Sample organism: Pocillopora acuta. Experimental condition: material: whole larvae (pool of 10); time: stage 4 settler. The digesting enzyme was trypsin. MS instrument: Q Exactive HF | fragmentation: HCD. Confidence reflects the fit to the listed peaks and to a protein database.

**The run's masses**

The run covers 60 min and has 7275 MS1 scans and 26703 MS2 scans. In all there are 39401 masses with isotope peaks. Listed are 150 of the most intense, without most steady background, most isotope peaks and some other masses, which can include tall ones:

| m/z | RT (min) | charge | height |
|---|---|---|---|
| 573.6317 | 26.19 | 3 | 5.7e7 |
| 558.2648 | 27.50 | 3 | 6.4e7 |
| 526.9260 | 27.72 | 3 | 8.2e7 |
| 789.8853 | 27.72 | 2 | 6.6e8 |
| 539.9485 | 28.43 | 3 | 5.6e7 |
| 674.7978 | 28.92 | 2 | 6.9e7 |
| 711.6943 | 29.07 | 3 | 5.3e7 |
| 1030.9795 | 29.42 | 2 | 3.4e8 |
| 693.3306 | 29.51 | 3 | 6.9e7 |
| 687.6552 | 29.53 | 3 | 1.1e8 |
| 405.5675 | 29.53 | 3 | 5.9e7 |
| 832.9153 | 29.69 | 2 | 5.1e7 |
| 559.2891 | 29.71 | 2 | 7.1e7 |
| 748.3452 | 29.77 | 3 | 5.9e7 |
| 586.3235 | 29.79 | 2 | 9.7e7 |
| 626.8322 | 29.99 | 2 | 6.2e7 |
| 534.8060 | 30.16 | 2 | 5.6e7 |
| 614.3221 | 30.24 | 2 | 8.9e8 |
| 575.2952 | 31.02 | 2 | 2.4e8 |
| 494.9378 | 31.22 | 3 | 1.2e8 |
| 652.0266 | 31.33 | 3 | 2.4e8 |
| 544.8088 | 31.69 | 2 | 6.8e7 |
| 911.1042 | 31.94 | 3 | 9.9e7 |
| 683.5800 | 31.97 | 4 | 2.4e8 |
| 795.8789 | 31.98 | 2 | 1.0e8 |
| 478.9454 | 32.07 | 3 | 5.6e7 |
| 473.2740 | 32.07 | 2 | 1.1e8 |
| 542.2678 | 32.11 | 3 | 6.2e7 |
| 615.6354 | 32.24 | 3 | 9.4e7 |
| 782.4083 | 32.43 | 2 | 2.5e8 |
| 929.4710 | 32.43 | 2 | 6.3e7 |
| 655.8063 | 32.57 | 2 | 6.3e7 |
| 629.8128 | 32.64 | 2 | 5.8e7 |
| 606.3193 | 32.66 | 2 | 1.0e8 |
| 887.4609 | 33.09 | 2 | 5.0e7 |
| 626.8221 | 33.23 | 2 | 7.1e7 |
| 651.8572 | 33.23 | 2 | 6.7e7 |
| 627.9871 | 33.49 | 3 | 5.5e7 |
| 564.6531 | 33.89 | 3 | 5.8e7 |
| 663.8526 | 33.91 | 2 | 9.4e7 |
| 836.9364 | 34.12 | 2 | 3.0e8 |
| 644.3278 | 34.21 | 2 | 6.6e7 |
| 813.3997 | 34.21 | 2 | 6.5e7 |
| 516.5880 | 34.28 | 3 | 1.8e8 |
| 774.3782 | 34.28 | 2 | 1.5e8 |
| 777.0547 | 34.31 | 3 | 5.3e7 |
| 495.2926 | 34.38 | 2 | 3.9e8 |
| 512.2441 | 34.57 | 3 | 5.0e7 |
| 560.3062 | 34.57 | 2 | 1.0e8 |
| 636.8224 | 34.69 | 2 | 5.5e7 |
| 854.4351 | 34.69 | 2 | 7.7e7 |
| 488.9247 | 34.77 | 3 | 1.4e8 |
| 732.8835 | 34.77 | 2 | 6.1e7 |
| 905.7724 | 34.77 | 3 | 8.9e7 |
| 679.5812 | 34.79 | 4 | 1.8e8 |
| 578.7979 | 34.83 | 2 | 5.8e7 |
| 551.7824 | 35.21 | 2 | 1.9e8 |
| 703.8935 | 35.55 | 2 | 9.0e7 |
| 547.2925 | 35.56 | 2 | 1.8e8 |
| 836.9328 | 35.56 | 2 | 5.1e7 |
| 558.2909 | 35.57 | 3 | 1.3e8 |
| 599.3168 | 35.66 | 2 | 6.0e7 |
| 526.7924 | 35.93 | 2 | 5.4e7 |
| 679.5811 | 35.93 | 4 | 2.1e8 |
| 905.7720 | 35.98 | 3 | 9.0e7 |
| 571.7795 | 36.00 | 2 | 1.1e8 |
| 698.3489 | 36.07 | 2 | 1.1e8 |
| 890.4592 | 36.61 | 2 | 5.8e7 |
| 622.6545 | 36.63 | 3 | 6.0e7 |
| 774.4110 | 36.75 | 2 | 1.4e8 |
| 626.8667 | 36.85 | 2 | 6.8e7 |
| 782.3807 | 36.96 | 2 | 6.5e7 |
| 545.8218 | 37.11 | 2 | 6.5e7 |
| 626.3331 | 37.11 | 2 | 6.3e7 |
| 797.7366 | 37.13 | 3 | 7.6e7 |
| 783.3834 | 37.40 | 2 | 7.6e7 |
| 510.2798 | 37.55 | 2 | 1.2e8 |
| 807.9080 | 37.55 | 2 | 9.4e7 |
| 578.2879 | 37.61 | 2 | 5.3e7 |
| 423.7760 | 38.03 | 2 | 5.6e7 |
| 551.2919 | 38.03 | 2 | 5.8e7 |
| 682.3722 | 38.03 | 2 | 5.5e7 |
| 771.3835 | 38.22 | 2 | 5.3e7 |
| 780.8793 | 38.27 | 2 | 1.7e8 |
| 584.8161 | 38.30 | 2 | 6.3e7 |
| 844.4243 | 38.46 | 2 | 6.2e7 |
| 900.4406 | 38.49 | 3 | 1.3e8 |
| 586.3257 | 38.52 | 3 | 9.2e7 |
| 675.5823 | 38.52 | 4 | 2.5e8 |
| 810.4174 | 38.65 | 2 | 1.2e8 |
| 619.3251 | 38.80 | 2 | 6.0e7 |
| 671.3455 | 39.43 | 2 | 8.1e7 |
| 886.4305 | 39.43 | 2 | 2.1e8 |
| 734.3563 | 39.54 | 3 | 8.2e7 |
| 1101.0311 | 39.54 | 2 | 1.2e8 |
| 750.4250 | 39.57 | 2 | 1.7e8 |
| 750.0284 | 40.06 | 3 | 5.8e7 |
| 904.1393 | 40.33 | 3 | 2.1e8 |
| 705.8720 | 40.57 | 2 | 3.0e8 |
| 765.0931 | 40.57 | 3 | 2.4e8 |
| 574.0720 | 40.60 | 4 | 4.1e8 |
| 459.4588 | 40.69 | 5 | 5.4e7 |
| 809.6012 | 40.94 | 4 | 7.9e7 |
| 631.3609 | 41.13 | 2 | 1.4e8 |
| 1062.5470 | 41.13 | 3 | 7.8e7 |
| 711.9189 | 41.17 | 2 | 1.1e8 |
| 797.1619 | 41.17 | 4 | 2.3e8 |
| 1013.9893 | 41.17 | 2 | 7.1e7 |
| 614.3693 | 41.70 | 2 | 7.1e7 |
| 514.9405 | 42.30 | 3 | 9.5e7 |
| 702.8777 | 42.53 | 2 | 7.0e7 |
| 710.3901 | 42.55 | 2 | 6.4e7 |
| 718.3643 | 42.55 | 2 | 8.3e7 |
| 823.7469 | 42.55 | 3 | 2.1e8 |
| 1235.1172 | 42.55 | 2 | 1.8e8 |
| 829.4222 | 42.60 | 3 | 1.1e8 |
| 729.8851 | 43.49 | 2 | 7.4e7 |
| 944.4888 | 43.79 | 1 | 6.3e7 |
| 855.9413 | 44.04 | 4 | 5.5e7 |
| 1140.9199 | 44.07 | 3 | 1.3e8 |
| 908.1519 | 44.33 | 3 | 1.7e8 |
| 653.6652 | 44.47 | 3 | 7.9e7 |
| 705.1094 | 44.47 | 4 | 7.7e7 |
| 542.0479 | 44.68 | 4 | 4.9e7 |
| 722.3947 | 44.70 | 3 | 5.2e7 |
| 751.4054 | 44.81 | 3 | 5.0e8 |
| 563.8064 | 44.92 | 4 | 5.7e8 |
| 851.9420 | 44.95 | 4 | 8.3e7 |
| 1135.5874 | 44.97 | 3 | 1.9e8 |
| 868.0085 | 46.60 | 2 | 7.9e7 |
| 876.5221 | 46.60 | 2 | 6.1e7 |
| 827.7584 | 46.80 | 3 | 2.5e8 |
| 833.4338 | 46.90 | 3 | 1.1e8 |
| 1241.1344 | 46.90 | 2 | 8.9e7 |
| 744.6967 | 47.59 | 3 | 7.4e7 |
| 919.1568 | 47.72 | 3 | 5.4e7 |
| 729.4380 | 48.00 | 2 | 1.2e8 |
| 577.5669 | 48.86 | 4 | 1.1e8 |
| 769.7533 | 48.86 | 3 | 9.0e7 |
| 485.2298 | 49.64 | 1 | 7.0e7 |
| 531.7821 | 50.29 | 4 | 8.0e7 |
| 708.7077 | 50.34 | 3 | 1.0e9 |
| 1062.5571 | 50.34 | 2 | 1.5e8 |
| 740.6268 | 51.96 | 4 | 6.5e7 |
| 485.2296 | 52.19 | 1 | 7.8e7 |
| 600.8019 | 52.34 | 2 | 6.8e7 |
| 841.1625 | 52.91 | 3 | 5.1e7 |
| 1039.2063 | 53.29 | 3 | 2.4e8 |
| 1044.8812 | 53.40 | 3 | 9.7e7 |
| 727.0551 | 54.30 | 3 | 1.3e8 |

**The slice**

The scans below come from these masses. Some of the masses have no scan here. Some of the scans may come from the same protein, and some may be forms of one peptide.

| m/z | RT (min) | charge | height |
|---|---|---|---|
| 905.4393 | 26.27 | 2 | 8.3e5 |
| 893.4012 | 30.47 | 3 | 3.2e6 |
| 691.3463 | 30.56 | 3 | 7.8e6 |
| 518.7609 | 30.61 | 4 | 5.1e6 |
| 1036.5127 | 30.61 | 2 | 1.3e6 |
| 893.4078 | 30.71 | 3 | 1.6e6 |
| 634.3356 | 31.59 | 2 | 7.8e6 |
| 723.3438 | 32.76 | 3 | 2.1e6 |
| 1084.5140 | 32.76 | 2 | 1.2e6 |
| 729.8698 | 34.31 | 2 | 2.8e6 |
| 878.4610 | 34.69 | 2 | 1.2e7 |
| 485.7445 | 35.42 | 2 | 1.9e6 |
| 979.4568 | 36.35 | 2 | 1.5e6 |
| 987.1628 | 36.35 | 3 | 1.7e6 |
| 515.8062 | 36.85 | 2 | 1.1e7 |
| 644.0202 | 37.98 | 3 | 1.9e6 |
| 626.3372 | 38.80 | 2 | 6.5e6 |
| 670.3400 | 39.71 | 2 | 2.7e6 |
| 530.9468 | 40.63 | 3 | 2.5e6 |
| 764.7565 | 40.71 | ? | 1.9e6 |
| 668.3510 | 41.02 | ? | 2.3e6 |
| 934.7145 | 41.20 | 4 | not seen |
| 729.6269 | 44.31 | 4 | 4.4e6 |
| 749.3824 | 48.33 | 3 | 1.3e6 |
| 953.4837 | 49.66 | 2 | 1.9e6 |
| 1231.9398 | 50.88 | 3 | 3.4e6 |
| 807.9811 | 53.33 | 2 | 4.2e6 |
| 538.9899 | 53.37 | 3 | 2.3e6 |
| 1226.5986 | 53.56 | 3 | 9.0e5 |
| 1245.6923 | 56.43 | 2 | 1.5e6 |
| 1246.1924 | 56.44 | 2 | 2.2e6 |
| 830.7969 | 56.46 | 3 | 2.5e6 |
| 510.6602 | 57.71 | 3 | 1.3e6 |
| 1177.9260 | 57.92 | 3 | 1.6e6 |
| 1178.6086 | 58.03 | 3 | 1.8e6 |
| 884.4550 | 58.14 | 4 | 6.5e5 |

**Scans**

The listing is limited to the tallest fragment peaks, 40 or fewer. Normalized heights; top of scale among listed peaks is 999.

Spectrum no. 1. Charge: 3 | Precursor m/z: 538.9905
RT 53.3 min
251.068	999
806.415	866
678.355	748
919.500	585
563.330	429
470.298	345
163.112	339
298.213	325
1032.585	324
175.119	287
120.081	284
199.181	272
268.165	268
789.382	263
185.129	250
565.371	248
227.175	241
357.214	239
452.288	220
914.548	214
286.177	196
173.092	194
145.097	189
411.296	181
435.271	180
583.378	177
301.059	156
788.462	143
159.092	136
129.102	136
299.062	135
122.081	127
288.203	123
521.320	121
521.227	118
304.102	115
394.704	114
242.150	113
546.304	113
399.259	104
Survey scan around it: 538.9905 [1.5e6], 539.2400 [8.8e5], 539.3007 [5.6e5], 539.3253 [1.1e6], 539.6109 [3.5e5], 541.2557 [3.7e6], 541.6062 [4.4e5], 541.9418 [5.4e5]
Suggested sequence: ATLALIILQDQFLR (confident)
Protein: DUF924 domain-containing protein (pdam_00002211, A0A3M6U1K7, Pocillopora damicornis)
Peak labels:
| m/z | ion |
|---|---|
| 175.119 | y1 |
| 288.203 | y2 |
| 435.271 | y3 |
| 563.330 | y4 |
| 678.355 | y5 |
| 806.415 | y6 |
| 919.500 | y7 |
| 1032.585 | y8 |
| 173.092 | b2 |
| 286.177 | b3 |
| 357.214 | b4 |
| 470.298 | b5 |
| 583.378 | b6 |
| 546.304 | y4-17 |
| 789.382 | y6-17 |
| 394.704 | y6-18^2 |
| 268.165 | b3-18 |
| 452.288 | b5-18 |
| 565.371 | b6-18 |
| 145.097 | a2 |
| 185.129 | internal LA |
| 199.181 | internal LI-28 |
| 227.175 | internal LI |
| 242.150 | internal LQ |
| 298.213 | internal LAL |
| 399.259 | internal TLAL |
| 411.296 | internal LALI |
| 120.081 | immonium F |

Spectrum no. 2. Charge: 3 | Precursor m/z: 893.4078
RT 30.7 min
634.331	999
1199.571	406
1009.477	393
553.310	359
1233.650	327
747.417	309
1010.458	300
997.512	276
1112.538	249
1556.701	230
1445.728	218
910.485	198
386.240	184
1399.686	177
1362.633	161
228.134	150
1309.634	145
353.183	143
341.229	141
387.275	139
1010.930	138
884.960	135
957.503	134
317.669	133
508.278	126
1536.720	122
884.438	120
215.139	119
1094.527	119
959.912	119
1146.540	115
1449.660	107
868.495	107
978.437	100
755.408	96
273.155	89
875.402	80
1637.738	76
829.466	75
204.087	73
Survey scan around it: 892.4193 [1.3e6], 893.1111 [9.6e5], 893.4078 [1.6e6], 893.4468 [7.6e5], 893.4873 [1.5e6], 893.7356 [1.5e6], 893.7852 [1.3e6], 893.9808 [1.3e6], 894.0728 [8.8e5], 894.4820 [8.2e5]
Suggested sequence: ELQSSLTSSGM(ox)SGSYHPFSLETC(cam)R as its M+1 isotope (tentative)
Protein: EF-hand domain-containing protein (pdam_00013540, A0A3M6TD78, Pocillopora damicornis), if the peptide is right
Peak labels:
| m/z | ion |
|---|---|
| 1009.477 | y8 |
| 1146.540 | y9 |
| 959.912 | y17^2 |
| 353.183 | b3-18 |
| 215.139 | a2 |

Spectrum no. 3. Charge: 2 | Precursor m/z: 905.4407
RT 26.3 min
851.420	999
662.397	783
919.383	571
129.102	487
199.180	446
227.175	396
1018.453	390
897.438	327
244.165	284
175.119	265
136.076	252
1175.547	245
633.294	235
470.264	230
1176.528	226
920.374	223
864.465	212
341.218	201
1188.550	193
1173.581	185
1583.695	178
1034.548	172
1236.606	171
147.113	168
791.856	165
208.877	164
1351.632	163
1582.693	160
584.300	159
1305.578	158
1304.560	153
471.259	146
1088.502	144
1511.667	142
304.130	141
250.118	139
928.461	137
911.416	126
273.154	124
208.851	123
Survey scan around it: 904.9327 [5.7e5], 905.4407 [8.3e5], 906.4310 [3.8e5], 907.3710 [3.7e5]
Suggested sequence: LLNYESC(cam)SGSINPEPK as its M+2 isotope (fairly confident)
Protein: Uncharacterized protein (PMEA_00028198, A0AAU9XQE8, Pocillopora meandrina)
Peak labels:
| m/z | ion |
|---|---|
| 147.113 | y1 |
| 244.165 | y2 |
| 470.264 | y4 |
| 584.300 | y5 |
| 928.461 | y9 |
| 1088.502 | y10 |
| 1175.547 | y11 |
| 1304.560 | y12 |
| 227.175 | b2 |
| 341.218 | b3 |
| 129.102 | y1-18 |
| 199.180 | a2 |
| 136.076 | immonium Y |

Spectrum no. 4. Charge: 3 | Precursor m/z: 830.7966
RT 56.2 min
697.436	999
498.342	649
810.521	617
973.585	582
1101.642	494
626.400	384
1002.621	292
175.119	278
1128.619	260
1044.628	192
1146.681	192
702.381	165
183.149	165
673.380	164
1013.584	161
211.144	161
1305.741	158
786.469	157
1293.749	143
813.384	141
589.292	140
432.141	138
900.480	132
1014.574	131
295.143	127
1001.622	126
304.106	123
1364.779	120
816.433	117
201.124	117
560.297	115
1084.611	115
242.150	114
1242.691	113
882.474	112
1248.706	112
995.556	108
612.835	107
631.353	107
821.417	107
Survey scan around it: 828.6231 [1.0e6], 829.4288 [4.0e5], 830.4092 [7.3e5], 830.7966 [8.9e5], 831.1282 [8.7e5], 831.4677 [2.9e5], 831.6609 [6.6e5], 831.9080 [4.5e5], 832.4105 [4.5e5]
Suggested sequence: IGIAFEAPTIATGFGAYLAQPILR (confident)
Protein: Proteasome subunit beta type-4 (pdam_00003938, A0A3M6U5Z0, Pocillopora damicornis)
Peak labels:
| m/z | ion |
|---|---|
| 175.119 | y1 |
| 498.342 | y4 |
| 626.400 | y5 |
| 697.436 | y6 |
| 810.521 | y7 |
| 973.585 | y8 |
| 1044.628 | y9 |
| 1101.642 | y10 |
| 1248.706 | y11 |
| 1305.741 | y12 |
| 631.353 | b6 |
| 702.381 | b7 |
| 900.480 | b9 |
| 1013.584 | b10 |
| 1084.611 | b11 |
| 1242.691 | b13 |
| 882.474 | b9-18 |
| 995.556 | b10-18 |
| 183.149 | internal PI-28 |
| 211.144 | internal PI |
| 242.150 | internal GIA |

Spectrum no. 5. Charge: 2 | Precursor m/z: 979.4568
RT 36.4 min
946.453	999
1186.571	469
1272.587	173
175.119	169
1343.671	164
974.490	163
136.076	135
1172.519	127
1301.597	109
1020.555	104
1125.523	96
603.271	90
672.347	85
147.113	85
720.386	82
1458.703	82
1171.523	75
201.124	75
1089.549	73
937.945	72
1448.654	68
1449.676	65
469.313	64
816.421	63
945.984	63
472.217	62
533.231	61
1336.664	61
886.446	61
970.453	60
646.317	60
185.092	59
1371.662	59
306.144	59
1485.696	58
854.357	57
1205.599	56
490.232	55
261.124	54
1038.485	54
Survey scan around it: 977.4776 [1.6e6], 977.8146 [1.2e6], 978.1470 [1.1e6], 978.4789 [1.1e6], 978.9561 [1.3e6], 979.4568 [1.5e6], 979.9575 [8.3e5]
Suggested sequence: GAGTDANVFSALYNEDGTR (fairly confident)
Protein: Lipoxygenase domain-containing protein (pdam_00004911, A0A3M6TM28, Pocillopora damicornis)
Peak labels:
| m/z | ion |
|---|---|
| 175.119 | y1 |
| 854.357 | y7 |
| 1038.485 | y9 |
| 1125.523 | y10 |
| 1272.587 | y11 |
| 1371.662 | y12 |
| 1485.696 | y13 |
| 970.453 | precursor-18^2 |
| 136.076 | immonium Y |

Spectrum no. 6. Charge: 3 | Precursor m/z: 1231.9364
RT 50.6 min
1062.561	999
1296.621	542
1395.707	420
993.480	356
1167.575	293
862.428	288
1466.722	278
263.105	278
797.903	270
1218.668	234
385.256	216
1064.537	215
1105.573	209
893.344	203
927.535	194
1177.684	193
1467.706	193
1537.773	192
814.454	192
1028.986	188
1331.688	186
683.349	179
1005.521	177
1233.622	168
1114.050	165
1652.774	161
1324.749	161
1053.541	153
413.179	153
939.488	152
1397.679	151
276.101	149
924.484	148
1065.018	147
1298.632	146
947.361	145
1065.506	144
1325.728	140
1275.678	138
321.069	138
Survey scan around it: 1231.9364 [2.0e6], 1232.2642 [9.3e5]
Suggested sequence: GVPPQLAKGHQYLGGFDEFDAAVENEQLM(ox)EFLK (fairly confident)
Protein: SH3 domain-binding glutamic acid-rich-like protein (PMEA_00016318, A0AAU9VNB9, Pocillopora meandrina)
Peak labels:
| m/z | ion |
|---|---|
| 683.349 | y5 |
| 924.484 | y7 |
| 1053.541 | y8 |
| 1167.575 | y9 |
| 1296.621 | y10 |
| 1395.707 | y11 |
| 1466.722 | y12 |
| 1537.773 | y13 |
| 1652.774 | y14 |
| 1331.688 | y11-64 |

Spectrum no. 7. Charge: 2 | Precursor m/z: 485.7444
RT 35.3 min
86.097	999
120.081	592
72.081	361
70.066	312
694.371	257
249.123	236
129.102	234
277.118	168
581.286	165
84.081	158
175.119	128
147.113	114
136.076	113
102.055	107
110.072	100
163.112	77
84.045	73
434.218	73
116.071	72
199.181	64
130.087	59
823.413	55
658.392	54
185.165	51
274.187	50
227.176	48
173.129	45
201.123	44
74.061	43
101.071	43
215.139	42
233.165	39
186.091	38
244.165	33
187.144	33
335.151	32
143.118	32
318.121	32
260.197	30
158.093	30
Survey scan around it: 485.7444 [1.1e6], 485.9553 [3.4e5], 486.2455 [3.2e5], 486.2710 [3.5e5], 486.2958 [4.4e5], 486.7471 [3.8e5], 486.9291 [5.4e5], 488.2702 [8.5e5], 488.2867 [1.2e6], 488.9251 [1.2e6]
Suggested sequence: FELFVC(cam)R (confident)
Protein: Lysine--tRNA ligase (pdam_00017493, A0A3M6TG26, Pocillopora damicornis)
Peak labels:
| m/z | ion |
|---|---|
| 175.119 | y1 |
| 335.151 | y2 |
| 434.218 | y3 |
| 581.286 | y4 |
| 694.371 | y5 |
| 823.413 | y6 |
| 277.118 | b2 |
| 158.093 | y1-17 |
| 318.121 | y2-17 |
| 249.123 | a2 |
| 72.081 | immonium V |
| 84.045 | immonium E-18 |
| 86.097 | immonium L/I |
| 102.055 | immonium E |
| 120.081 | immonium F |

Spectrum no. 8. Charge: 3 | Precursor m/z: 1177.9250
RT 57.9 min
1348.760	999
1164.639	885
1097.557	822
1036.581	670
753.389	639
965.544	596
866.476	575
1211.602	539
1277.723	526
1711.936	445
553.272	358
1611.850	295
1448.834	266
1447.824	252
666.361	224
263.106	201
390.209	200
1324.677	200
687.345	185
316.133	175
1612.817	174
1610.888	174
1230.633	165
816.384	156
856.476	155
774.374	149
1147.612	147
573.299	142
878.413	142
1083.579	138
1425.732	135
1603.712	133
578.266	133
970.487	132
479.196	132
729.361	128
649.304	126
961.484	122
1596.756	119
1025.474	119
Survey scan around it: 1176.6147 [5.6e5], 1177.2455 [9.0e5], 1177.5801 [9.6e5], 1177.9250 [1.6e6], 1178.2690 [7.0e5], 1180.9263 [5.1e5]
Suggested sequence: VLEEGM(ox)VLTIEPGLYFIDATLNPALENPETAR (fairly confident)
Protein: Xaa-Pro dipeptidase (PMEA_00029035, A0AAU9W221, Pocillopora meandrina)
Peak labels:
| m/z | ion |
|---|---|
| 573.299 | y5 |
| 687.345 | y6 |
| 816.384 | y7 |
| 1097.557 | y10 |
| 1211.602 | y11 |
| 1324.677 | y12 |
| 1425.732 | y13 |
| 774.374 | b7 |
| 1230.633 | b11 |
| 970.487 | b9-18 |
| 1083.579 | b10-18 |

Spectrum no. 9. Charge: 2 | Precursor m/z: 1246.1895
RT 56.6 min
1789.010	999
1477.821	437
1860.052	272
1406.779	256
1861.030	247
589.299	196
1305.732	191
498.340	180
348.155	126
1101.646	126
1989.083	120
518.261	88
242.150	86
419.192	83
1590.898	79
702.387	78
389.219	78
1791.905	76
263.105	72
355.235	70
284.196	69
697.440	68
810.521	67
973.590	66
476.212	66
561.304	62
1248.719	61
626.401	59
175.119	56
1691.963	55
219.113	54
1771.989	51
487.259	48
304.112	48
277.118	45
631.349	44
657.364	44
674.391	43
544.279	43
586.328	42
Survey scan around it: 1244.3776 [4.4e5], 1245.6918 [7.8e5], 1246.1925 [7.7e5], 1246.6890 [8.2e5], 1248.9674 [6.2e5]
Suggested sequence: IGIAFEAPTIATGFGAYLAQPILR as its M+1 isotope (confident)
Protein: Proteasome subunit beta type-4 (pdam_00003938, A0A3M6U5Z0, Pocillopora damicornis)
Peak labels:
| m/z | ion |
|---|---|
| 175.119 | y1 |
| 498.340 | y4 |
| 626.401 | y5 |
| 697.440 | y6 |
| 810.521 | y7 |
| 973.590 | y8 |
| 1101.646 | y10 |
| 1248.719 | y11 |
| 1305.732 | y12 |
| 1406.779 | y13 |
| 1477.821 | y14 |
| 1590.898 | y15 |
| 1691.963 | y16 |
| 1789.010 | y17 |
| 1860.052 | y18 |
| 1989.083 | y19 |
| 284.196 | b3 |
| 355.235 | b4 |
| 631.349 | b6 |
| 702.387 | b7 |
| 1771.989 | y17-17 |
| 674.391 | a7 |
| 219.113 | internal AF |
| 242.150 | internal GIA |
| 277.118 | internal FE |
| 348.155 | internal AFE |
| 389.219 | internal GIAF |
| 419.192 | internal AFEA |

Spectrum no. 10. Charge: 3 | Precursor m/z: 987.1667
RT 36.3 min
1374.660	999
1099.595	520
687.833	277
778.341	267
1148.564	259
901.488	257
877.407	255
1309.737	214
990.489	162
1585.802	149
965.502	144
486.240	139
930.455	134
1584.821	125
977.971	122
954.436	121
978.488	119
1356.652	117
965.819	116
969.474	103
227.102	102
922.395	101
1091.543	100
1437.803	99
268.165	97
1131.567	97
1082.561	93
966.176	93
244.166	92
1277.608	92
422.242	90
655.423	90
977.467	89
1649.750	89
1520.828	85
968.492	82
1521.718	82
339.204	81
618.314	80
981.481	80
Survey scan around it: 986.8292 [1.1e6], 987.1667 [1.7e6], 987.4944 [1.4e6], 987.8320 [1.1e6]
Suggested sequence: KATLQIGNC(cam)LPIGAM(ox)PEGTIVC(cam)NVEEK as its M+1 isotope (fairly confident)
Protein: Large ribosomal subunit protein uL2 (pdam_00003459, A0A3M6V4P7, Pocillopora damicornis)
Peak labels:
| m/z | ion |
|---|---|
| 618.314 | y5 |
| 778.341 | y6 |
| 877.407 | y7 |
| 990.489 | y8 |
| 1091.543 | y9 |
| 1148.564 | y10 |
| 1277.608 | y11 |
| 1374.660 | y12 |
| 687.833 | y12^2 |
| 1521.718 | y13 |
| 1649.750 | y15 |
| 930.455 | y17^2 |
| 655.423 | b6 |
| 1099.595 | b10 |
| 1309.737 | b12 |
| 1437.803 | b14 |
| 1584.821 | b15 |
| 1356.652 | y12-18 |
| 977.971 | y18-18^2 |
| 978.488 | y18-17^2 |
| 968.492 | b9-18 |
| 969.474 | b9-17 |
| 1082.561 | b10-17 |
| 1520.828 | b15-64 |
| 965.502 | precursor-64^3 |
| 227.102 | internal PE |
| 268.165 | internal PIG |
| 339.204 | internal PIGA |
| 486.240 | internal PIGAM(ox) |

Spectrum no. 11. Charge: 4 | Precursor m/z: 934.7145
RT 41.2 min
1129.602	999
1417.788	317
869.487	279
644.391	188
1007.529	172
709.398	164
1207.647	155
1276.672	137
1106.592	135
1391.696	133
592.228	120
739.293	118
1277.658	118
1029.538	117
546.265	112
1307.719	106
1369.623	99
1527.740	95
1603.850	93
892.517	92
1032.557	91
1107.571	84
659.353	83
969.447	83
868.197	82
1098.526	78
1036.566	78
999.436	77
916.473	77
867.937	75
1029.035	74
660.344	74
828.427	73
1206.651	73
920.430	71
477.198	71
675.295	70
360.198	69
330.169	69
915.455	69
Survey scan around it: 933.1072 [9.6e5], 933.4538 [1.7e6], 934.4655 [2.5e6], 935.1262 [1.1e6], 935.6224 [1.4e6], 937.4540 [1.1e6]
Suggested sequence: SLTGGYVVTYHPNATDPEN(deam)LGEPLTVDFTPPFKR as its M+2 isotope (tentative); SLTGGYVVTYHPN(deam)ATDPENLGEPLTVDFTPPFKR as its M+2 isotope (doubtful); SLTGGYVVTYHPNATDPENLGEPLTVDFTPPFKR as its M+3 isotope (doubtful)
Deamidation and a 13C precursor both add about 1 Da.
Protein: Lysine--tRNA ligase (pdam_00017493, A0A3M6TG26, Pocillopora damicornis)
Peak labels for the leading candidate:
| m/z | ion |
|---|---|
| 644.391 | y5 |
| 892.517 | y7 |
| 1007.529 | y8 |
| 1106.592 | y9 |
| 1207.647 | y10 |
| 1417.788 | y12 |
| 709.398 | y12^2 |
| 1603.850 | y14 |
| 916.473 | y16^2 |
| 1029.538 | y18^2 |
| 660.344 | b7-18 |

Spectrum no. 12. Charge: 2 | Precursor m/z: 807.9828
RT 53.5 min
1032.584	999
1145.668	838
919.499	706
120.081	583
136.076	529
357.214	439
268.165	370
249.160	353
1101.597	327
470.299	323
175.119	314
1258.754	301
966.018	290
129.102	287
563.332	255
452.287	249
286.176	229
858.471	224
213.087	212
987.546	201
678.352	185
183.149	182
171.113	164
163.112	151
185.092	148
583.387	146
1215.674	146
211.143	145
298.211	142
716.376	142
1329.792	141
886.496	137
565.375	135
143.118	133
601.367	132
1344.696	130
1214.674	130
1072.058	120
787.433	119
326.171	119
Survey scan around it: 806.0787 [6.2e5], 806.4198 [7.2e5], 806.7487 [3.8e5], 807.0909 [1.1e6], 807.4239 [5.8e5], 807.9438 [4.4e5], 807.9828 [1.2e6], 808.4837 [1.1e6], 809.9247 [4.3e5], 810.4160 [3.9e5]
The same neutral mass as scan 1, at another charge and at about the same time. Shared peaks include scan 1's b4, b5, b6, y1, y4, y5, y7 and y8.
Suggested sequence: ATLALIILQDQFLR (confident)
Protein: DUF924 domain-containing protein (pdam_00002211, A0A3M6U1K7, Pocillopora damicornis)
Peak labels:
| m/z | ion |
|---|---|
| 175.119 | y1 |
| 563.332 | y4 |
| 678.352 | y5 |
| 919.499 | y7 |
| 1032.584 | y8 |
| 1145.668 | y9 |
| 1258.754 | y10 |
| 1329.792 | y11 |
| 286.176 | b3 |
| 357.214 | b4 |
| 470.299 | b5 |
| 583.387 | b6 |
| 268.165 | b3-18 |
| 452.287 | b5-18 |
| 565.375 | b6-18 |
| 298.211 | internal LAL |
| 120.081 | immonium F |

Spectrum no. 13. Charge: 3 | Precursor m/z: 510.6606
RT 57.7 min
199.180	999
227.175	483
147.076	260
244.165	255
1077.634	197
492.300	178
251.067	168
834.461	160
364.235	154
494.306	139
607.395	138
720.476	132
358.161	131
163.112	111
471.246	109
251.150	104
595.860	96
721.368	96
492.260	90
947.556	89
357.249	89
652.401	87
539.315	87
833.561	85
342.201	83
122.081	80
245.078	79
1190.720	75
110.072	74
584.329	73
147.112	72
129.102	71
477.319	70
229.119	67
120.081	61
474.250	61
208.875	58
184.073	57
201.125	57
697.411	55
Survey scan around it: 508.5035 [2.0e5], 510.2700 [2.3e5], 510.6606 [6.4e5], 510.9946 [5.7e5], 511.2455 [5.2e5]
Suggested sequence: LLLLDELLLHLPK (confident)
Protein: UBR-type domain-containing protein (pdam_00005841, A0A3M6U6D1, Pocillopora damicornis)
Peak labels:
| m/z | ion |
|---|---|
| 147.112 | y1 |
| 244.165 | y2 |
| 357.249 | y3 |
| 494.306 | y4 |
| 607.395 | y5 |
| 720.476 | y6 |
| 833.561 | y7 |
| 1077.634 | y9 |
| 539.315 | y9^2 |
| 1190.720 | y10 |
| 595.860 | y10^2 |
| 652.401 | y11^2 |
| 227.175 | b2 |
| 697.411 | b6 |
| 129.102 | y1-18 |
| 199.180 | a2 |
| 201.125 | internal LD-28 |
| 229.119 | internal LD |
| 245.078 | internal DE |
| 251.150 | internal LH |
| 342.201 | internal LLD |
| 358.161 | internal LDE |
| 364.235 | internal LLH |
| 471.246 | internal LLDE |
| 477.319 | internal LLLH |
| 110.072 | immonium H |

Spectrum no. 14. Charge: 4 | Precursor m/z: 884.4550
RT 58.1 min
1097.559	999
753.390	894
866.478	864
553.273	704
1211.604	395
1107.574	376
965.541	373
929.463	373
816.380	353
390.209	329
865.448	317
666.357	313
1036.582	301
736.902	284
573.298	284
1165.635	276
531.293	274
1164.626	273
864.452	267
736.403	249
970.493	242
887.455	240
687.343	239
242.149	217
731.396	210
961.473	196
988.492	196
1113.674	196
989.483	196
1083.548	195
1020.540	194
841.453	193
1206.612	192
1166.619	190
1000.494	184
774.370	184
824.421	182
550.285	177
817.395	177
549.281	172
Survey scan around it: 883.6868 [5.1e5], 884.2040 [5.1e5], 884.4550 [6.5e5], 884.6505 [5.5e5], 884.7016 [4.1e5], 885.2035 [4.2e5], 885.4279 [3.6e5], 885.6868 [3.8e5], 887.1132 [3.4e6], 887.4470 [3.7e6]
Suggested sequence: VLEEGM(ox)VLTIEPGLYFIDATLNPALENPETAR as its M+3 isotope (fairly confident)
Protein: Xaa-Pro dipeptidase (PMEA_00029035, A0AAU9W221, Pocillopora meandrina)
Peak labels:
| m/z | ion |
|---|---|
| 573.298 | y5 |
| 687.343 | y6 |
| 816.380 | y7 |
| 929.463 | y8 |
| 1000.494 | y9 |
| 1097.559 | y10 |
| 549.281 | y10^2 |
| 1211.604 | y11 |
| 774.370 | b7 |
| 887.455 | b8 |
| 988.492 | b9 |
| 970.493 | b9-18 |

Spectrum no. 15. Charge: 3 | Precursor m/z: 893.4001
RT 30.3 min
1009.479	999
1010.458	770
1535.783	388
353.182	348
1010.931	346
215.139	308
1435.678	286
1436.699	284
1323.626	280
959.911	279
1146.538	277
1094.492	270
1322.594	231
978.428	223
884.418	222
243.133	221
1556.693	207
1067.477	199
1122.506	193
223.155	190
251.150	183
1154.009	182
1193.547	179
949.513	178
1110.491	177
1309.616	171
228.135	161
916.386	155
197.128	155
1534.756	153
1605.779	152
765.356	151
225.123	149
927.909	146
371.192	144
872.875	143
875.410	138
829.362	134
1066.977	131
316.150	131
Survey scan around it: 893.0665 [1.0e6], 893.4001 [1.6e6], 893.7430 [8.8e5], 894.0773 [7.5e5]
Suggested sequence: ELQSSLTSSGM(ox)SGSYHPFSLETC(cam)R as its M+1 isotope (fairly confident)
Protein: EF-hand domain-containing protein (pdam_00013540, A0A3M6TD78, Pocillopora damicornis)
Peak labels:
| m/z | ion |
|---|---|
| 765.356 | y6 |
| 1009.479 | y8 |
| 1146.538 | y9 |
| 1309.616 | y10 |
| 872.875 | y15^2 |
| 916.386 | y16^2 |
| 959.911 | y17^2 |
| 1066.977 | y19^2 |
| 1110.491 | y20^2 |
| 1154.009 | y21^2 |
| 243.133 | b2 |
| 371.192 | b3 |
| 927.909 | y17-64^2 |
| 225.123 | b2-18 |
| 353.182 | b3-18 |
| 215.139 | a2 |
| 1067.477 | y19^2 iso1 |

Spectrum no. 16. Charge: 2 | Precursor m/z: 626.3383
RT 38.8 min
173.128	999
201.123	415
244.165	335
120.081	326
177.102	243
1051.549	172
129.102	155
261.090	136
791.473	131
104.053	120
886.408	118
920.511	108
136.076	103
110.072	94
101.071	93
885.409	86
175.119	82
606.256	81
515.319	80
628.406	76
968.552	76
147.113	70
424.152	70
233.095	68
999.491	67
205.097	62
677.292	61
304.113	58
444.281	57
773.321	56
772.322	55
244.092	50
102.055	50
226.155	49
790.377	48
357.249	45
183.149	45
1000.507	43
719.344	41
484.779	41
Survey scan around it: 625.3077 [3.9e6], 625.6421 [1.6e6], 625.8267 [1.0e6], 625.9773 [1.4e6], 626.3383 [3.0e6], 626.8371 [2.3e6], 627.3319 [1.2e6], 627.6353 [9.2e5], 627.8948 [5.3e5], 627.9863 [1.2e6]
Suggested sequence: TVMEYLASIPK (confident)
Protein: Glycosyl hydrolase family 13 catalytic domain-containing protein (PMEA_00019214, A0AAU9X877, Pocillopora meandrina)
Peak labels:
| m/z | ion |
|---|---|
| 147.113 | y1 |
| 244.165 | y2 |
| 357.249 | y3 |
| 444.281 | y4 |
| 515.319 | y5 |
| 628.406 | y6 |
| 791.473 | y7 |
| 920.511 | y8 |
| 1051.549 | y9 |
| 201.123 | b2 |
| 129.102 | y1-18 |
| 226.155 | y2-18 |
| 606.256 | b5-18 |
| 719.344 | b6-18 |
| 790.377 | b7-18 |
| 173.128 | a2 |
| 233.095 | internal ME-28 |
| 261.090 | internal ME |
| 424.152 | internal MEY |
| 102.055 | immonium E |
| 104.053 | immonium M |
| 136.076 | immonium Y |

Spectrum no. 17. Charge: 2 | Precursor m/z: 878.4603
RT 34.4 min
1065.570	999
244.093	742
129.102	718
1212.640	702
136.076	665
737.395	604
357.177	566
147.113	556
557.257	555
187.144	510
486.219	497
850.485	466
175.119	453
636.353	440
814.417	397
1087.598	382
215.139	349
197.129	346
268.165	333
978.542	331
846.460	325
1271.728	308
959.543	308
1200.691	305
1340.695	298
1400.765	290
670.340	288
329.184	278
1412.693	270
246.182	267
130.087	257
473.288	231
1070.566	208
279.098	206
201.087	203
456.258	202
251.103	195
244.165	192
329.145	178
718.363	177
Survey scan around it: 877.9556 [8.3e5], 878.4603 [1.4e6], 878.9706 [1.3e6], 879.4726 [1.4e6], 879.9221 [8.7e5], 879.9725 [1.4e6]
Suggested sequence: unidentified

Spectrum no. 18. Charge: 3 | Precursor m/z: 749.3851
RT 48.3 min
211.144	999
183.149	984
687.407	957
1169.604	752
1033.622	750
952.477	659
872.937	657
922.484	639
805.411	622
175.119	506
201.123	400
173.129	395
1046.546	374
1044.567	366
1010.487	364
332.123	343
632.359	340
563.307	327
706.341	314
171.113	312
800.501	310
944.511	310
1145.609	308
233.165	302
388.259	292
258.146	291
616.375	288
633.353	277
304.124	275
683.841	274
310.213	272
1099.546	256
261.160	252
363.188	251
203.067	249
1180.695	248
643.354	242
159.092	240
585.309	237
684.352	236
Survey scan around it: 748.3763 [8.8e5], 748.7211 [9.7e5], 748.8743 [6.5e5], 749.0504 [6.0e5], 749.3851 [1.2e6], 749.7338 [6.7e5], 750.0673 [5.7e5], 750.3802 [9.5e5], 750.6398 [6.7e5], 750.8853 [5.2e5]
Suggested sequence: KYEVGEVFFTDEIAEVLQK as its M+2 isotope (confident)
Protein: Xaa-Pro dipeptidase (PMEA_00029035, A0AAU9W221, Pocillopora meandrina)
Peak labels:
| m/z | ion |
|---|---|
| 388.259 | y3 |
| 616.375 | y5 |
| 687.407 | y6 |
| 800.501 | y7 |
| 1044.567 | y9 |
| 1145.609 | y10 |
| 706.341 | b6 |
| 805.411 | b7 |
| 952.477 | b8 |
| 1099.546 | b9 |
| 258.146 | y2-17 |

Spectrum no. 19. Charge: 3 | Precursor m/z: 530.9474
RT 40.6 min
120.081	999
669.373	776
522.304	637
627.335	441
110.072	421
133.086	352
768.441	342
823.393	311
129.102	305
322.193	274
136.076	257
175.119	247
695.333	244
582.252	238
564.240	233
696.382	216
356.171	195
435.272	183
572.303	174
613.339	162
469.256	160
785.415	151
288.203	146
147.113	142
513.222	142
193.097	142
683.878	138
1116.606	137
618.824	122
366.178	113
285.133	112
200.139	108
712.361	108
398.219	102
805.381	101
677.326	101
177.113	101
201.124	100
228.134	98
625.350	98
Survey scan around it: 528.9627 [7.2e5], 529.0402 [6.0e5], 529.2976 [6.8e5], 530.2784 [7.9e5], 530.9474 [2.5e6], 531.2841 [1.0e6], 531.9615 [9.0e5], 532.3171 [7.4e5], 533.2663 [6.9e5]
Suggested sequence: EVHTDLQVFSFIR (confident)
Protein: Glycosyl hydrolase family 13 catalytic domain-containing protein (PMEA_00019214, A0AAU9X877, Pocillopora meandrina)
Peak labels:
| m/z | ion |
|---|---|
| 175.119 | y1 |
| 288.203 | y2 |
| 435.272 | y3 |
| 522.304 | y4 |
| 669.373 | y5 |
| 768.441 | y6 |
| 613.339 | y10^2 |
| 366.178 | b3 |
| 582.252 | b5 |
| 695.333 | b6 |
| 823.393 | b7 |
| 564.240 | b5-18 |
| 677.326 | b6-18 |
| 805.381 | b7-18 |
| 201.124 | a2 |
| 200.139 | internal QV-28 |
| 228.134 | internal QV |
| 110.072 | immonium H |
| 120.081 | immonium F |

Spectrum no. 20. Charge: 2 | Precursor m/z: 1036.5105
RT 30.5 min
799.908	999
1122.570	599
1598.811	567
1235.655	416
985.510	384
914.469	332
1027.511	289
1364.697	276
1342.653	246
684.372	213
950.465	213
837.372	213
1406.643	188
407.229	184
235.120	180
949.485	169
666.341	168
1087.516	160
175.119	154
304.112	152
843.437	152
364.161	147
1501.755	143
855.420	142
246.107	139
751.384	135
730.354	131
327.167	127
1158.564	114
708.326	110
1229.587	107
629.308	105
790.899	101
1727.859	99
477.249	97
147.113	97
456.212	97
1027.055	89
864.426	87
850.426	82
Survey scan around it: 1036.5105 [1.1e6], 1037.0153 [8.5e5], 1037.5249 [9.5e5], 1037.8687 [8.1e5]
Suggested sequence: SGTVEPHELHAALTSFGYR (confident)
Protein: EF-hand domain-containing protein (pdam_00013540, A0A3M6TD78, Pocillopora damicornis)
Peak labels:
| m/z | ion |
|---|---|
| 175.119 | y1 |
| 629.308 | y5 |
| 730.354 | y6 |
| 843.437 | y7 |
| 914.469 | y8 |
| 985.510 | y9 |
| 1122.570 | y10 |
| 1235.655 | y11 |
| 1364.697 | y12 |
| 1501.755 | y13 |
| 751.384 | y13^2 |
| 1598.811 | y14 |
| 799.908 | y14^2 |
| 1727.859 | y15 |
| 864.426 | y15^2 |
| 246.107 | b3 |
| 708.326 | b7 |
| 837.372 | b8 |
| 950.465 | b9 |
| 1087.516 | b10 |
| 1158.564 | b11 |
| 1229.587 | b12 |
| 1342.653 | b13 |
| 790.899 | y14-18^2 |
| 855.420 | y15-18^2 |
| 327.167 | b4-18 |
| 456.212 | b5-18 |
| 1027.511 | precursor-18^2 |
| 235.120 | internal PH |
| 364.161 | internal EPH |
| 477.249 | internal PHEL |

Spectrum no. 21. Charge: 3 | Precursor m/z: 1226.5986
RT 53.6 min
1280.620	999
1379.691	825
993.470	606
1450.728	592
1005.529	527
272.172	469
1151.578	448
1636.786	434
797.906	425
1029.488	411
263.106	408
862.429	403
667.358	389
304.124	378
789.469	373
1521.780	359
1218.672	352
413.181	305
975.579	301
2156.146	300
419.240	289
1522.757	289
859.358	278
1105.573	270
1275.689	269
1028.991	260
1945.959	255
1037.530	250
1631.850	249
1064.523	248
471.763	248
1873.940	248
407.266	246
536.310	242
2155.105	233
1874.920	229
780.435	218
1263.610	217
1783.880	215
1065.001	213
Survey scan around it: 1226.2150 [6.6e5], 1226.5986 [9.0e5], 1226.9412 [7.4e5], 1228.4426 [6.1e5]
Relative to scan 6, this peptide measures about 16.01 Da lighter. Shifted by that mass: that scan's y8 to 1037.530, y9 to 1151.578, y10 to 1280.620, y11 to 1379.691, y12 to 1450.728.
Suggested sequence: GVPPQLAKGHQYLGGFDEFDAAVENEQLMEFLK (fairly confident)
Protein: SH3 domain-binding glutamic acid-rich-like protein (PMEA_00016318, A0AAU9VNB9, Pocillopora meandrina)
Peak labels:
| m/z | ion |
|---|---|
| 407.266 | y3 |
| 536.310 | y4 |
| 667.358 | y5 |
| 780.435 | y6 |
| 1037.530 | y8 |
| 1151.578 | y9 |
| 1280.620 | y10 |
| 1379.691 | y11 |
| 1450.728 | y12 |
| 1521.780 | y13 |
| 1636.786 | y14 |
| 1783.880 | y15 |
| 1263.610 | y10-17 |

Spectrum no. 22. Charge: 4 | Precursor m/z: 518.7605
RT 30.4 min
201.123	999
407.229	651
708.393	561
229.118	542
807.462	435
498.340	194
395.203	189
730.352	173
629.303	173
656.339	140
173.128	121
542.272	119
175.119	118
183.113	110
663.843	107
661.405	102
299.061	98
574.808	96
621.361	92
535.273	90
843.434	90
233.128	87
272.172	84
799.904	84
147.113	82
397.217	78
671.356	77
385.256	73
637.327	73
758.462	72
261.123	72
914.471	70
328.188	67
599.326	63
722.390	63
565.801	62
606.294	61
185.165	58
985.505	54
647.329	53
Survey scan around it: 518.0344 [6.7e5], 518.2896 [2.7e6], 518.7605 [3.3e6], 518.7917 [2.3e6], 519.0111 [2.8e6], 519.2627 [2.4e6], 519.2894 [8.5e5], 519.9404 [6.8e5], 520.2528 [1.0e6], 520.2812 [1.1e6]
Same neutral mass as scan 20, at another charge and at about the same time. The peaks in common include that scan's y1, y5, y6, y7, y8, y9 and y14^2.
Suggested sequence: SGTVEPHELHAALTSFGYR (confident)
Protein: EF-hand domain-containing protein (pdam_00013540, A0A3M6TD78, Pocillopora damicornis)
Peak labels:
| m/z | ion |
|---|---|
| 175.119 | y1 |
| 395.203 | y3 |
| 542.272 | y4 |
| 629.303 | y5 |
| 730.352 | y6 |
| 843.434 | y7 |
| 914.471 | y8 |
| 985.505 | y9 |
| 799.904 | y14^2 |
| 606.294 | b12-18^2 |

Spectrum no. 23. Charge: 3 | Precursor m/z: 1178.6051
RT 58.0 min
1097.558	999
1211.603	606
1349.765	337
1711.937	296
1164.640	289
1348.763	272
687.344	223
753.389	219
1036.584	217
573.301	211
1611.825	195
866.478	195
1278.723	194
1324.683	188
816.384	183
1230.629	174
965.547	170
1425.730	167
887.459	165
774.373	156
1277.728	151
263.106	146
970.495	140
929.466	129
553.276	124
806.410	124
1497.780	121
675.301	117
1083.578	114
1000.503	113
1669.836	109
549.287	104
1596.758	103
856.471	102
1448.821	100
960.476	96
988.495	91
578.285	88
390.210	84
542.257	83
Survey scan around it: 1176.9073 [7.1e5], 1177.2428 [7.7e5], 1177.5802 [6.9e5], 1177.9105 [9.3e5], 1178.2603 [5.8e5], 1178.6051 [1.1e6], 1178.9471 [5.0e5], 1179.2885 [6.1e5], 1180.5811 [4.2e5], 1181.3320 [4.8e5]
Suggested sequence: VLEEGM(ox)VLTIEPGLYFIDATLNPALENPETAR as its M+2 isotope (confident)
Protein: Xaa-Pro dipeptidase (PMEA_00029035, A0AAU9W221, Pocillopora meandrina)
Peak labels:
| m/z | ion |
|---|---|
| 573.301 | y5 |
| 687.344 | y6 |
| 816.384 | y7 |
| 929.466 | y8 |
| 1000.503 | y9 |
| 1097.558 | y10 |
| 549.287 | y10^2 |
| 1211.603 | y11 |
| 1324.683 | y12 |
| 1425.730 | y13 |
| 806.410 | y15^2 |
| 675.301 | b6 |
| 774.373 | b7 |
| 887.459 | b8 |
| 988.495 | b9 |
| 1230.629 | b11 |
| 1497.780 | b14 |
| 970.495 | b9-18 |
| 1083.578 | b10-18 |

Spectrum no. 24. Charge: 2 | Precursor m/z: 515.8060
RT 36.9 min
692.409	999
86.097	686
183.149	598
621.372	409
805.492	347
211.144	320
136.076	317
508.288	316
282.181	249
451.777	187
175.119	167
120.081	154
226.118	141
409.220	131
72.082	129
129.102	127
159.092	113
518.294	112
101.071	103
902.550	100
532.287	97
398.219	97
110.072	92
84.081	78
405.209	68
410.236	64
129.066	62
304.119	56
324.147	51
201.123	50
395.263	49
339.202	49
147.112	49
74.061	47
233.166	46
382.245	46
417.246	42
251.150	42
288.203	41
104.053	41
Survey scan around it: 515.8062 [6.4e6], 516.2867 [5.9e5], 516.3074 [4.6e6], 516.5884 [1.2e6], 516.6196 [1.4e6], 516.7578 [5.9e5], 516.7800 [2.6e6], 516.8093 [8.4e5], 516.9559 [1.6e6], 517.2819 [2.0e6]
Suggested sequence: GAPLAIVSFR (confident)
Protein: Large ribosomal subunit protein uL2 (pdam_00003459, A0A3M6V4P7, Pocillopora damicornis)
Peak labels:
| m/z | ion |
|---|---|
| 175.119 | y1 |
| 409.220 | y3 |
| 508.288 | y4 |
| 621.372 | y5 |
| 692.409 | y6 |
| 805.492 | y7 |
| 902.550 | y8 |
| 451.777 | y8^2 |
| 129.066 | b2 |
| 226.118 | b3 |
| 339.202 | b4 |
| 410.236 | b5 |
| 101.071 | a2 |
| 382.245 | a5 |
| 183.149 | internal PL-28 |
| 211.144 | internal PL |
| 282.181 | internal APL |
| 395.263 | internal PLAI |
| 72.082 | immonium V |
| 86.097 | immonium L/I |
| 120.081 | immonium F |

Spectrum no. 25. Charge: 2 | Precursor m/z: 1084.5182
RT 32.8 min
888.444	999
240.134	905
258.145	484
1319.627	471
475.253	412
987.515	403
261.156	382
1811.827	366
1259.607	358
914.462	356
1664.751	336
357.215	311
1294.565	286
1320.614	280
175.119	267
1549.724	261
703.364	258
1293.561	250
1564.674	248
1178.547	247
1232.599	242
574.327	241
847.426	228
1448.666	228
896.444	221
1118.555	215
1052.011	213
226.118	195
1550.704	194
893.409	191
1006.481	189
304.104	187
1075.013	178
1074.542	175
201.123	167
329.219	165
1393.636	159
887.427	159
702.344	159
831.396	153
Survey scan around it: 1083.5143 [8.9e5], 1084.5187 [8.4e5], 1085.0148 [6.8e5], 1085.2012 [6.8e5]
Suggested sequence: GTVVFDTESNMVGQEVDVNK (fairly confident)
Protein: Glycosyl hydrolase family 13 catalytic domain-containing protein (PMEA_00019214, A0AAU9X877, Pocillopora meandrina)
Peak labels:
| m/z | ion |
|---|---|
| 261.156 | y2 |
| 475.253 | y4 |
| 574.327 | y5 |
| 703.364 | y6 |
| 888.444 | y8 |
| 987.515 | y9 |
| 1118.555 | y10 |
| 1232.599 | y11 |
| 1319.627 | y12 |
| 1448.666 | y13 |
| 1549.724 | y14 |
| 1664.751 | y15 |
| 1811.827 | y16 |
| 258.145 | b3 |
| 357.215 | b4 |
| 240.134 | b3-18 |
| 702.344 | b7-18 |
| 831.396 | b8-18 |
| 329.219 | a4 |
| 201.123 | internal TV |

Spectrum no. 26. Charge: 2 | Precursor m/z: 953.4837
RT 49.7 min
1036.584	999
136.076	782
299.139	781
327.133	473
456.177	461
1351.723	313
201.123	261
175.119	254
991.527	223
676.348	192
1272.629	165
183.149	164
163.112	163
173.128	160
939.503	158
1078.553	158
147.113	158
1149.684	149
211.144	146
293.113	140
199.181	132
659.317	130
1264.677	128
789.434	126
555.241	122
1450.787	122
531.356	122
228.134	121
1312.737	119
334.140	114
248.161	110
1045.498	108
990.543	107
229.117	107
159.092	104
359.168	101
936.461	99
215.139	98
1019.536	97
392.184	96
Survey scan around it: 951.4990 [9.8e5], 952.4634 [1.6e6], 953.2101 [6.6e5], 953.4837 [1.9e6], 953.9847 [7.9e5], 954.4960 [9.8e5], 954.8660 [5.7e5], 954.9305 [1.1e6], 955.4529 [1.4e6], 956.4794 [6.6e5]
Suggested sequence: YYEVSDIPFNFGLITK (confident)
Protein: Glycosyl hydrolase family 13 catalytic domain-containing protein (PMEA_00019214, A0AAU9X877, Pocillopora meandrina)
Peak labels:
| m/z | ion |
|---|---|
| 147.113 | y1 |
| 248.161 | y2 |
| 531.356 | y5 |
| 1036.584 | y9 |
| 1149.684 | y10 |
| 1264.677 | y11 |
| 1351.723 | y12 |
| 1450.787 | y13 |
| 327.133 | b2 |
| 456.177 | b3 |
| 555.241 | b4 |
| 299.139 | a2 |
| 183.149 | internal IP-28 |
| 201.123 | internal EV-28 |
| 211.144 | internal IP |
| 215.139 | internal IT |
| 229.117 | internal EV |
| 293.113 | internal YE |
| 392.184 | internal YEV |
| 676.348 | internal PFNFGL |
| 136.076 | immonium Y |

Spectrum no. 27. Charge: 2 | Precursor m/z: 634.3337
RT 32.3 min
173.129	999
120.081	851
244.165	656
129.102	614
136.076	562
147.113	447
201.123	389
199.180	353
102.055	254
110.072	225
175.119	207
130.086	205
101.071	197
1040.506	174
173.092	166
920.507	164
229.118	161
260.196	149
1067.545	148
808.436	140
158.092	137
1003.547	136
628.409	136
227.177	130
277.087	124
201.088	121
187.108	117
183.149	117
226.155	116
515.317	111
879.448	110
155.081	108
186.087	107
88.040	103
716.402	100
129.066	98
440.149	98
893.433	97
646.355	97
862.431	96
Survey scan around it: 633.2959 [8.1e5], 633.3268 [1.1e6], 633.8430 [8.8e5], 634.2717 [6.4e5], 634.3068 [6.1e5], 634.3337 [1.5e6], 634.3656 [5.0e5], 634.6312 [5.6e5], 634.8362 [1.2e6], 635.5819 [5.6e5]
Compared with scan 16, this peptide measures about 15.99 Da heavier. Shared peaks include scan 16's b2, y1, y2, y5 and y8. Shifted by that mass: scan 16's y9 to 1067.545.
Suggested sequence: TVM(ox)EYLASIPK (confident)
Protein: Glycosyl hydrolase family 13 catalytic domain-containing protein (PMEA_00019214, A0AAU9X877, Pocillopora meandrina)
Peak labels:
| m/z | ion |
|---|---|
| 147.113 | y1 |
| 244.165 | y2 |
| 515.317 | y5 |
| 920.507 | y8 |
| 1067.545 | y9 |
| 201.123 | b2 |
| 129.102 | y1-18 |
| 130.086 | y1-17 |
| 226.155 | y2-18 |
| 1003.547 | y9-64 |
| 173.129 | a2 |
| 277.087 | internal M(ox)E |
| 440.149 | internal M(ox)EY |
| 102.055 | immonium E |
| 136.076 | immonium Y |

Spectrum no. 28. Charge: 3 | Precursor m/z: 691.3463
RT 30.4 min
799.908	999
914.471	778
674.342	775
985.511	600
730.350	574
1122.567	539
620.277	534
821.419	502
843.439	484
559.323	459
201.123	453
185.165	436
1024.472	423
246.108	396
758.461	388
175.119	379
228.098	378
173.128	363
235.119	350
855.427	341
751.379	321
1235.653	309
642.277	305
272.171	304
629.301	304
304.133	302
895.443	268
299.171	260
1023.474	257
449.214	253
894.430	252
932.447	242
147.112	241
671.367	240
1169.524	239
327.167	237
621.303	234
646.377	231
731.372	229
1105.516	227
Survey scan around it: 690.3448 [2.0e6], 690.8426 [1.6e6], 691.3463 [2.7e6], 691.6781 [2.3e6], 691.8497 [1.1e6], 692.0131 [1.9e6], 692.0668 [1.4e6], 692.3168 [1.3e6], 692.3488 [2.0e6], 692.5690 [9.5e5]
The same neutral mass as scan 22, in a different charge state and at about the same time. Recurring here: that scan's y1, y5, y6, y7, y8, y9 and y14^2.
Suggested sequence: SGTVEPHELHAALTSFGYR (confident)
Protein: EF-hand domain-containing protein (pdam_00013540, A0A3M6TD78, Pocillopora damicornis)
Peak labels:
| m/z | ion |
|---|---|
| 175.119 | y1 |
| 629.301 | y5 |
| 730.350 | y6 |
| 843.439 | y7 |
| 914.471 | y8 |
| 985.511 | y9 |
| 1122.567 | y10 |
| 1235.653 | y11 |
| 751.379 | y13^2 |
| 799.908 | y14^2 |
| 246.108 | b3 |
| 674.342 | y12-17^2 |
| 855.427 | y15-18^2 |
| 228.098 | b3-18 |
| 327.167 | b4-18 |
| 932.447 | b9-18 |
| 173.128 | internal TV-28 |
| 201.123 | internal TV |
| 235.119 | internal PH |

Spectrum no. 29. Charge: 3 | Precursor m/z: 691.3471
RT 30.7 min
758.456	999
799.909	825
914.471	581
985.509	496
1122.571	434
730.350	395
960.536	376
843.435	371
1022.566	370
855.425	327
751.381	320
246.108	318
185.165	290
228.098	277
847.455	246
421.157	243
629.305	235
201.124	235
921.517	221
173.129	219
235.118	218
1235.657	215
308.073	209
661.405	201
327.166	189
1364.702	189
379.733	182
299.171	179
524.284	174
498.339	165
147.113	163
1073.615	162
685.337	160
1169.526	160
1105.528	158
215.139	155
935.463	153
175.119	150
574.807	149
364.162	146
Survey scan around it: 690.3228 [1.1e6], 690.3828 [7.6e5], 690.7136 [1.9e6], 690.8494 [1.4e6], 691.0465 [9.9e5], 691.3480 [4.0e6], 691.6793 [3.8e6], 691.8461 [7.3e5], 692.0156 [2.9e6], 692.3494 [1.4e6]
The same precursor as scan 28 and at about the same time. Recurring here: scan 28's y6, y7, y8, y9, y10, y11, y13^2 and y14^2.
Suggested sequence: SGTVEPHELHAALTSFGYR (confident)
Protein: EF-hand domain-containing protein (pdam_00013540, A0A3M6TD78, Pocillopora damicornis)
Peak labels:
| m/z | ion |
|---|---|
| 175.119 | y1 |
| 629.305 | y5 |
| 730.350 | y6 |
| 843.435 | y7 |
| 914.471 | y8 |
| 985.509 | y9 |
| 1122.571 | y10 |
| 1235.657 | y11 |
| 1364.702 | y12 |
| 751.381 | y13^2 |
| 799.909 | y14^2 |
| 246.108 | b3 |
| 855.425 | y15-18^2 |
| 228.098 | b3-18 |
| 327.166 | b4-18 |
| 685.337 | precursor-18^3 |
| 173.129 | internal TV-28 |
| 201.124 | internal TV |
| 215.139 | internal LT |
| 235.118 | internal PH |
| 364.162 | internal EPH |

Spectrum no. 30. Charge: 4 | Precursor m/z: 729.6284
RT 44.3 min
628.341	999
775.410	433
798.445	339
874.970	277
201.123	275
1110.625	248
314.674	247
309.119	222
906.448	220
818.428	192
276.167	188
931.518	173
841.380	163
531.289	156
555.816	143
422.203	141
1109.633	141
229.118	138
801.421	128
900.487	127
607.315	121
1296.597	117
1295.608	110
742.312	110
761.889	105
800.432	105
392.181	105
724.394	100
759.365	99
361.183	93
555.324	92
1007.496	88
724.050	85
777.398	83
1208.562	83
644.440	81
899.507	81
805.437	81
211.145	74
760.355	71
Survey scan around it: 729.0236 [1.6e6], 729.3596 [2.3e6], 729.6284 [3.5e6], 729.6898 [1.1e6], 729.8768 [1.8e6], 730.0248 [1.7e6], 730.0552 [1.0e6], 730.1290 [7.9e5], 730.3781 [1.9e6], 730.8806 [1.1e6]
Suggested sequence: no confident match
A peptide near this m/z would explain some peaks: DLYANTVLSGGSTMFPGIADR, 3+, precursor 729.02. Ions: b2 229.118, y3 361.183, b3 392.181, y5 531.289, y6 628.341, y7 775.410, y8 906.448, y9 1007.496, y13 1295.608

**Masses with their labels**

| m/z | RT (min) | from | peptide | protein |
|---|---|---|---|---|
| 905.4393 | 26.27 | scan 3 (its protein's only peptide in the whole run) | LLNYESC(cam)SGSINPEPK as its M+2 isotope | Uncharacterized protein (A0AAU9XQE8) (rests on one peptide) |
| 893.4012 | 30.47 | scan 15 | ELQSSLTSSGM(ox)SGSYHPFSLETC(cam)R as its M+1 isotope | EF-hand domain-containing protein (A0A3M6TD78) |
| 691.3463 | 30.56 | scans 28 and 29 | SGTVEPHELHAALTSFGYR | EF-hand domain-containing protein (A0A3M6TD78) |
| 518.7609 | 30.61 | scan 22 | SGTVEPHELHAALTSFGYR | EF-hand domain-containing protein (A0A3M6TD78) |
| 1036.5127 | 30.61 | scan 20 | SGTVEPHELHAALTSFGYR | EF-hand domain-containing protein (A0A3M6TD78) |
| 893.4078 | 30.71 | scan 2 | ELQSSLTSSGM(ox)SGSYHPFSLETC(cam)R as its M+1 isotope (uncertain) | EF-hand domain-containing protein (A0A3M6TD78), if the peptide is right |
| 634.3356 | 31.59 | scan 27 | TVM(ox)EYLASIPK | Glycosyl hydrolase family 13 catalytic domain-containing protein (A0AAU9X877) |
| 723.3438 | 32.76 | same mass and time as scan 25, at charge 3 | GTVVFDTESNMVGQEVDVNK | Glycosyl hydrolase family 13 catalytic domain-containing protein (A0AAU9X877) |
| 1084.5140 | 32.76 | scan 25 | GTVVFDTESNMVGQEVDVNK | Glycosyl hydrolase family 13 catalytic domain-containing protein (A0AAU9X877) |
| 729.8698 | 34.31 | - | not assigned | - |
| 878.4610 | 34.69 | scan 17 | not assigned | - |
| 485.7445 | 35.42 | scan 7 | FELFVC(cam)R | Lysine--tRNA ligase (A0A3M6TG26) |
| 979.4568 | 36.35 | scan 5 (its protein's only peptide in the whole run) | GAGTDANVFSALYNEDGTR | Lipoxygenase domain-containing protein (A0A3M6TM28) (rests on one peptide) |
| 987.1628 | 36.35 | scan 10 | KATLQIGNC(cam)LPIGAM(ox)PEGTIVC(cam)NVEEK as its M+1 isotope | Large ribosomal subunit protein uL2 (A0A3M6V4P7) |
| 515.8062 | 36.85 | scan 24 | GAPLAIVSFR | Large ribosomal subunit protein uL2 (A0A3M6V4P7) |
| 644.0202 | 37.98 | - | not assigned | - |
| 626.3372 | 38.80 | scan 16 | TVMEYLASIPK | Glycosyl hydrolase family 13 catalytic domain-containing protein (A0AAU9X877) |
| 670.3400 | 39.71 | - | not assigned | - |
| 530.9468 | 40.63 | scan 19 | EVHTDLQVFSFIR | Glycosyl hydrolase family 13 catalytic domain-containing protein (A0AAU9X877) |
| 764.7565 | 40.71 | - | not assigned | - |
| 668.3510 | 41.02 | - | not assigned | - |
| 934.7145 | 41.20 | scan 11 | SLTGGYVVTYHPNATDPEN(deam)LGEPLTVDFTPPFKR as its M+2 isotope (uncertain) | Lysine--tRNA ligase (A0A3M6TG26) |
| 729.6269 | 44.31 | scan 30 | not assigned | - |
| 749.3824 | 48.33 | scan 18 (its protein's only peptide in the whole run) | KYEVGEVFFTDEIAEVLQK as its M+2 isotope | Xaa-Pro dipeptidase (A0AAU9W221) (rests on one peptide) |
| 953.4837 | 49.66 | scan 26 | YYEVSDIPFNFGLITK | Glycosyl hydrolase family 13 catalytic domain-containing protein (A0AAU9X877) |
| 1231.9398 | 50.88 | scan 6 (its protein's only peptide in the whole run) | GVPPQLAKGHQYLGGFDEFDAAVENEQLM(ox)EFLK | SH3 domain-binding glutamic acid-rich-like protein (A0AAU9VNB9) (rests on one peptide) |
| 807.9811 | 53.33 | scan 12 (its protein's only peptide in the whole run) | ATLALIILQDQFLR | DUF924 domain-containing protein (A0A3M6U1K7) (rests on one peptide) |
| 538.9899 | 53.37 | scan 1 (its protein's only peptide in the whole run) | ATLALIILQDQFLR | DUF924 domain-containing protein (A0A3M6U1K7) (rests on one peptide) |
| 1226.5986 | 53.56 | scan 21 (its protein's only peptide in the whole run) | GVPPQLAKGHQYLGGFDEFDAAVENEQLMEFLK | SH3 domain-binding glutamic acid-rich-like protein (A0AAU9VNB9) (rests on one peptide) |
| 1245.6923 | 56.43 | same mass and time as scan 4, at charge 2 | IGIAFEAPTIATGFGAYLAQPILR | Proteasome subunit beta type-4 (A0A3M6U5Z0) |
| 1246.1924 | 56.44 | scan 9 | IGIAFEAPTIATGFGAYLAQPILR as its M+1 isotope | Proteasome subunit beta type-4 (A0A3M6U5Z0) |
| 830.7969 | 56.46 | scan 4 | IGIAFEAPTIATGFGAYLAQPILR | Proteasome subunit beta type-4 (A0A3M6U5Z0) |
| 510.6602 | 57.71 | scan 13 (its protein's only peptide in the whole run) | LLLLDELLLHLPK | UBR-type domain-containing protein (A0A3M6U6D1) (rests on one peptide) |
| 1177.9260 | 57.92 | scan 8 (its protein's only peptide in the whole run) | VLEEGM(ox)VLTIEPGLYFIDATLNPALENPETAR | Xaa-Pro dipeptidase (A0AAU9W221) (rests on one peptide) |
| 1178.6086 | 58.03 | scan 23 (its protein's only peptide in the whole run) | VLEEGM(ox)VLTIEPGLYFIDATLNPALENPETAR as its M+2 isotope | Xaa-Pro dipeptidase (A0AAU9W221) (rests on one peptide) |
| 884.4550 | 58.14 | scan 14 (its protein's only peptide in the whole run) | VLEEGM(ox)VLTIEPGLYFIDATLNPALENPETAR as its M+3 isotope | Xaa-Pro dipeptidase (A0AAU9W221) (rests on one peptide) |

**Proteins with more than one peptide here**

- Scans 7 and 11: 2 peptides of Lysine--tRNA ligase (pdam_00017493, A0A3M6TG26, Pocillopora damicornis). These scans cover residues 383-416 and 509-515 of its 619 residues.
- Scans 8, 14, 18 and 23: 2 peptides of Xaa-Pro dipeptidase (PMEA_00029035, A0AAU9W221, Pocillopora meandrina). These scans cover residues 121-139 and 403-434 of its 500 residues.
- Scans 10 and 24: 2 peptides of Large ribosomal subunit protein uL2 (pdam_00003459, A0A3M6V4P7, Pocillopora damicornis). These scans cover residues 97-106 and 135-161 of its 498 residues.
- Scans 15, 20, 22, 28 and 29: 2 peptides of EF-hand domain-containing protein (pdam_00013540, A0A3M6TD78, Pocillopora damicornis). These scans cover residues 93-116 and 157-175 of its 248 residues. Scan 2 may belong here too.
- Scans 16, 19, 25, 26 and 27: 4 peptides of Glycosyl hydrolase family 13 catalytic domain-containing protein (PMEA_00019214, A0AAU9X877, Pocillopora meandrina). These scans cover residues 345-360, 375-385, 515-527 and 556-575 of its 596 residues.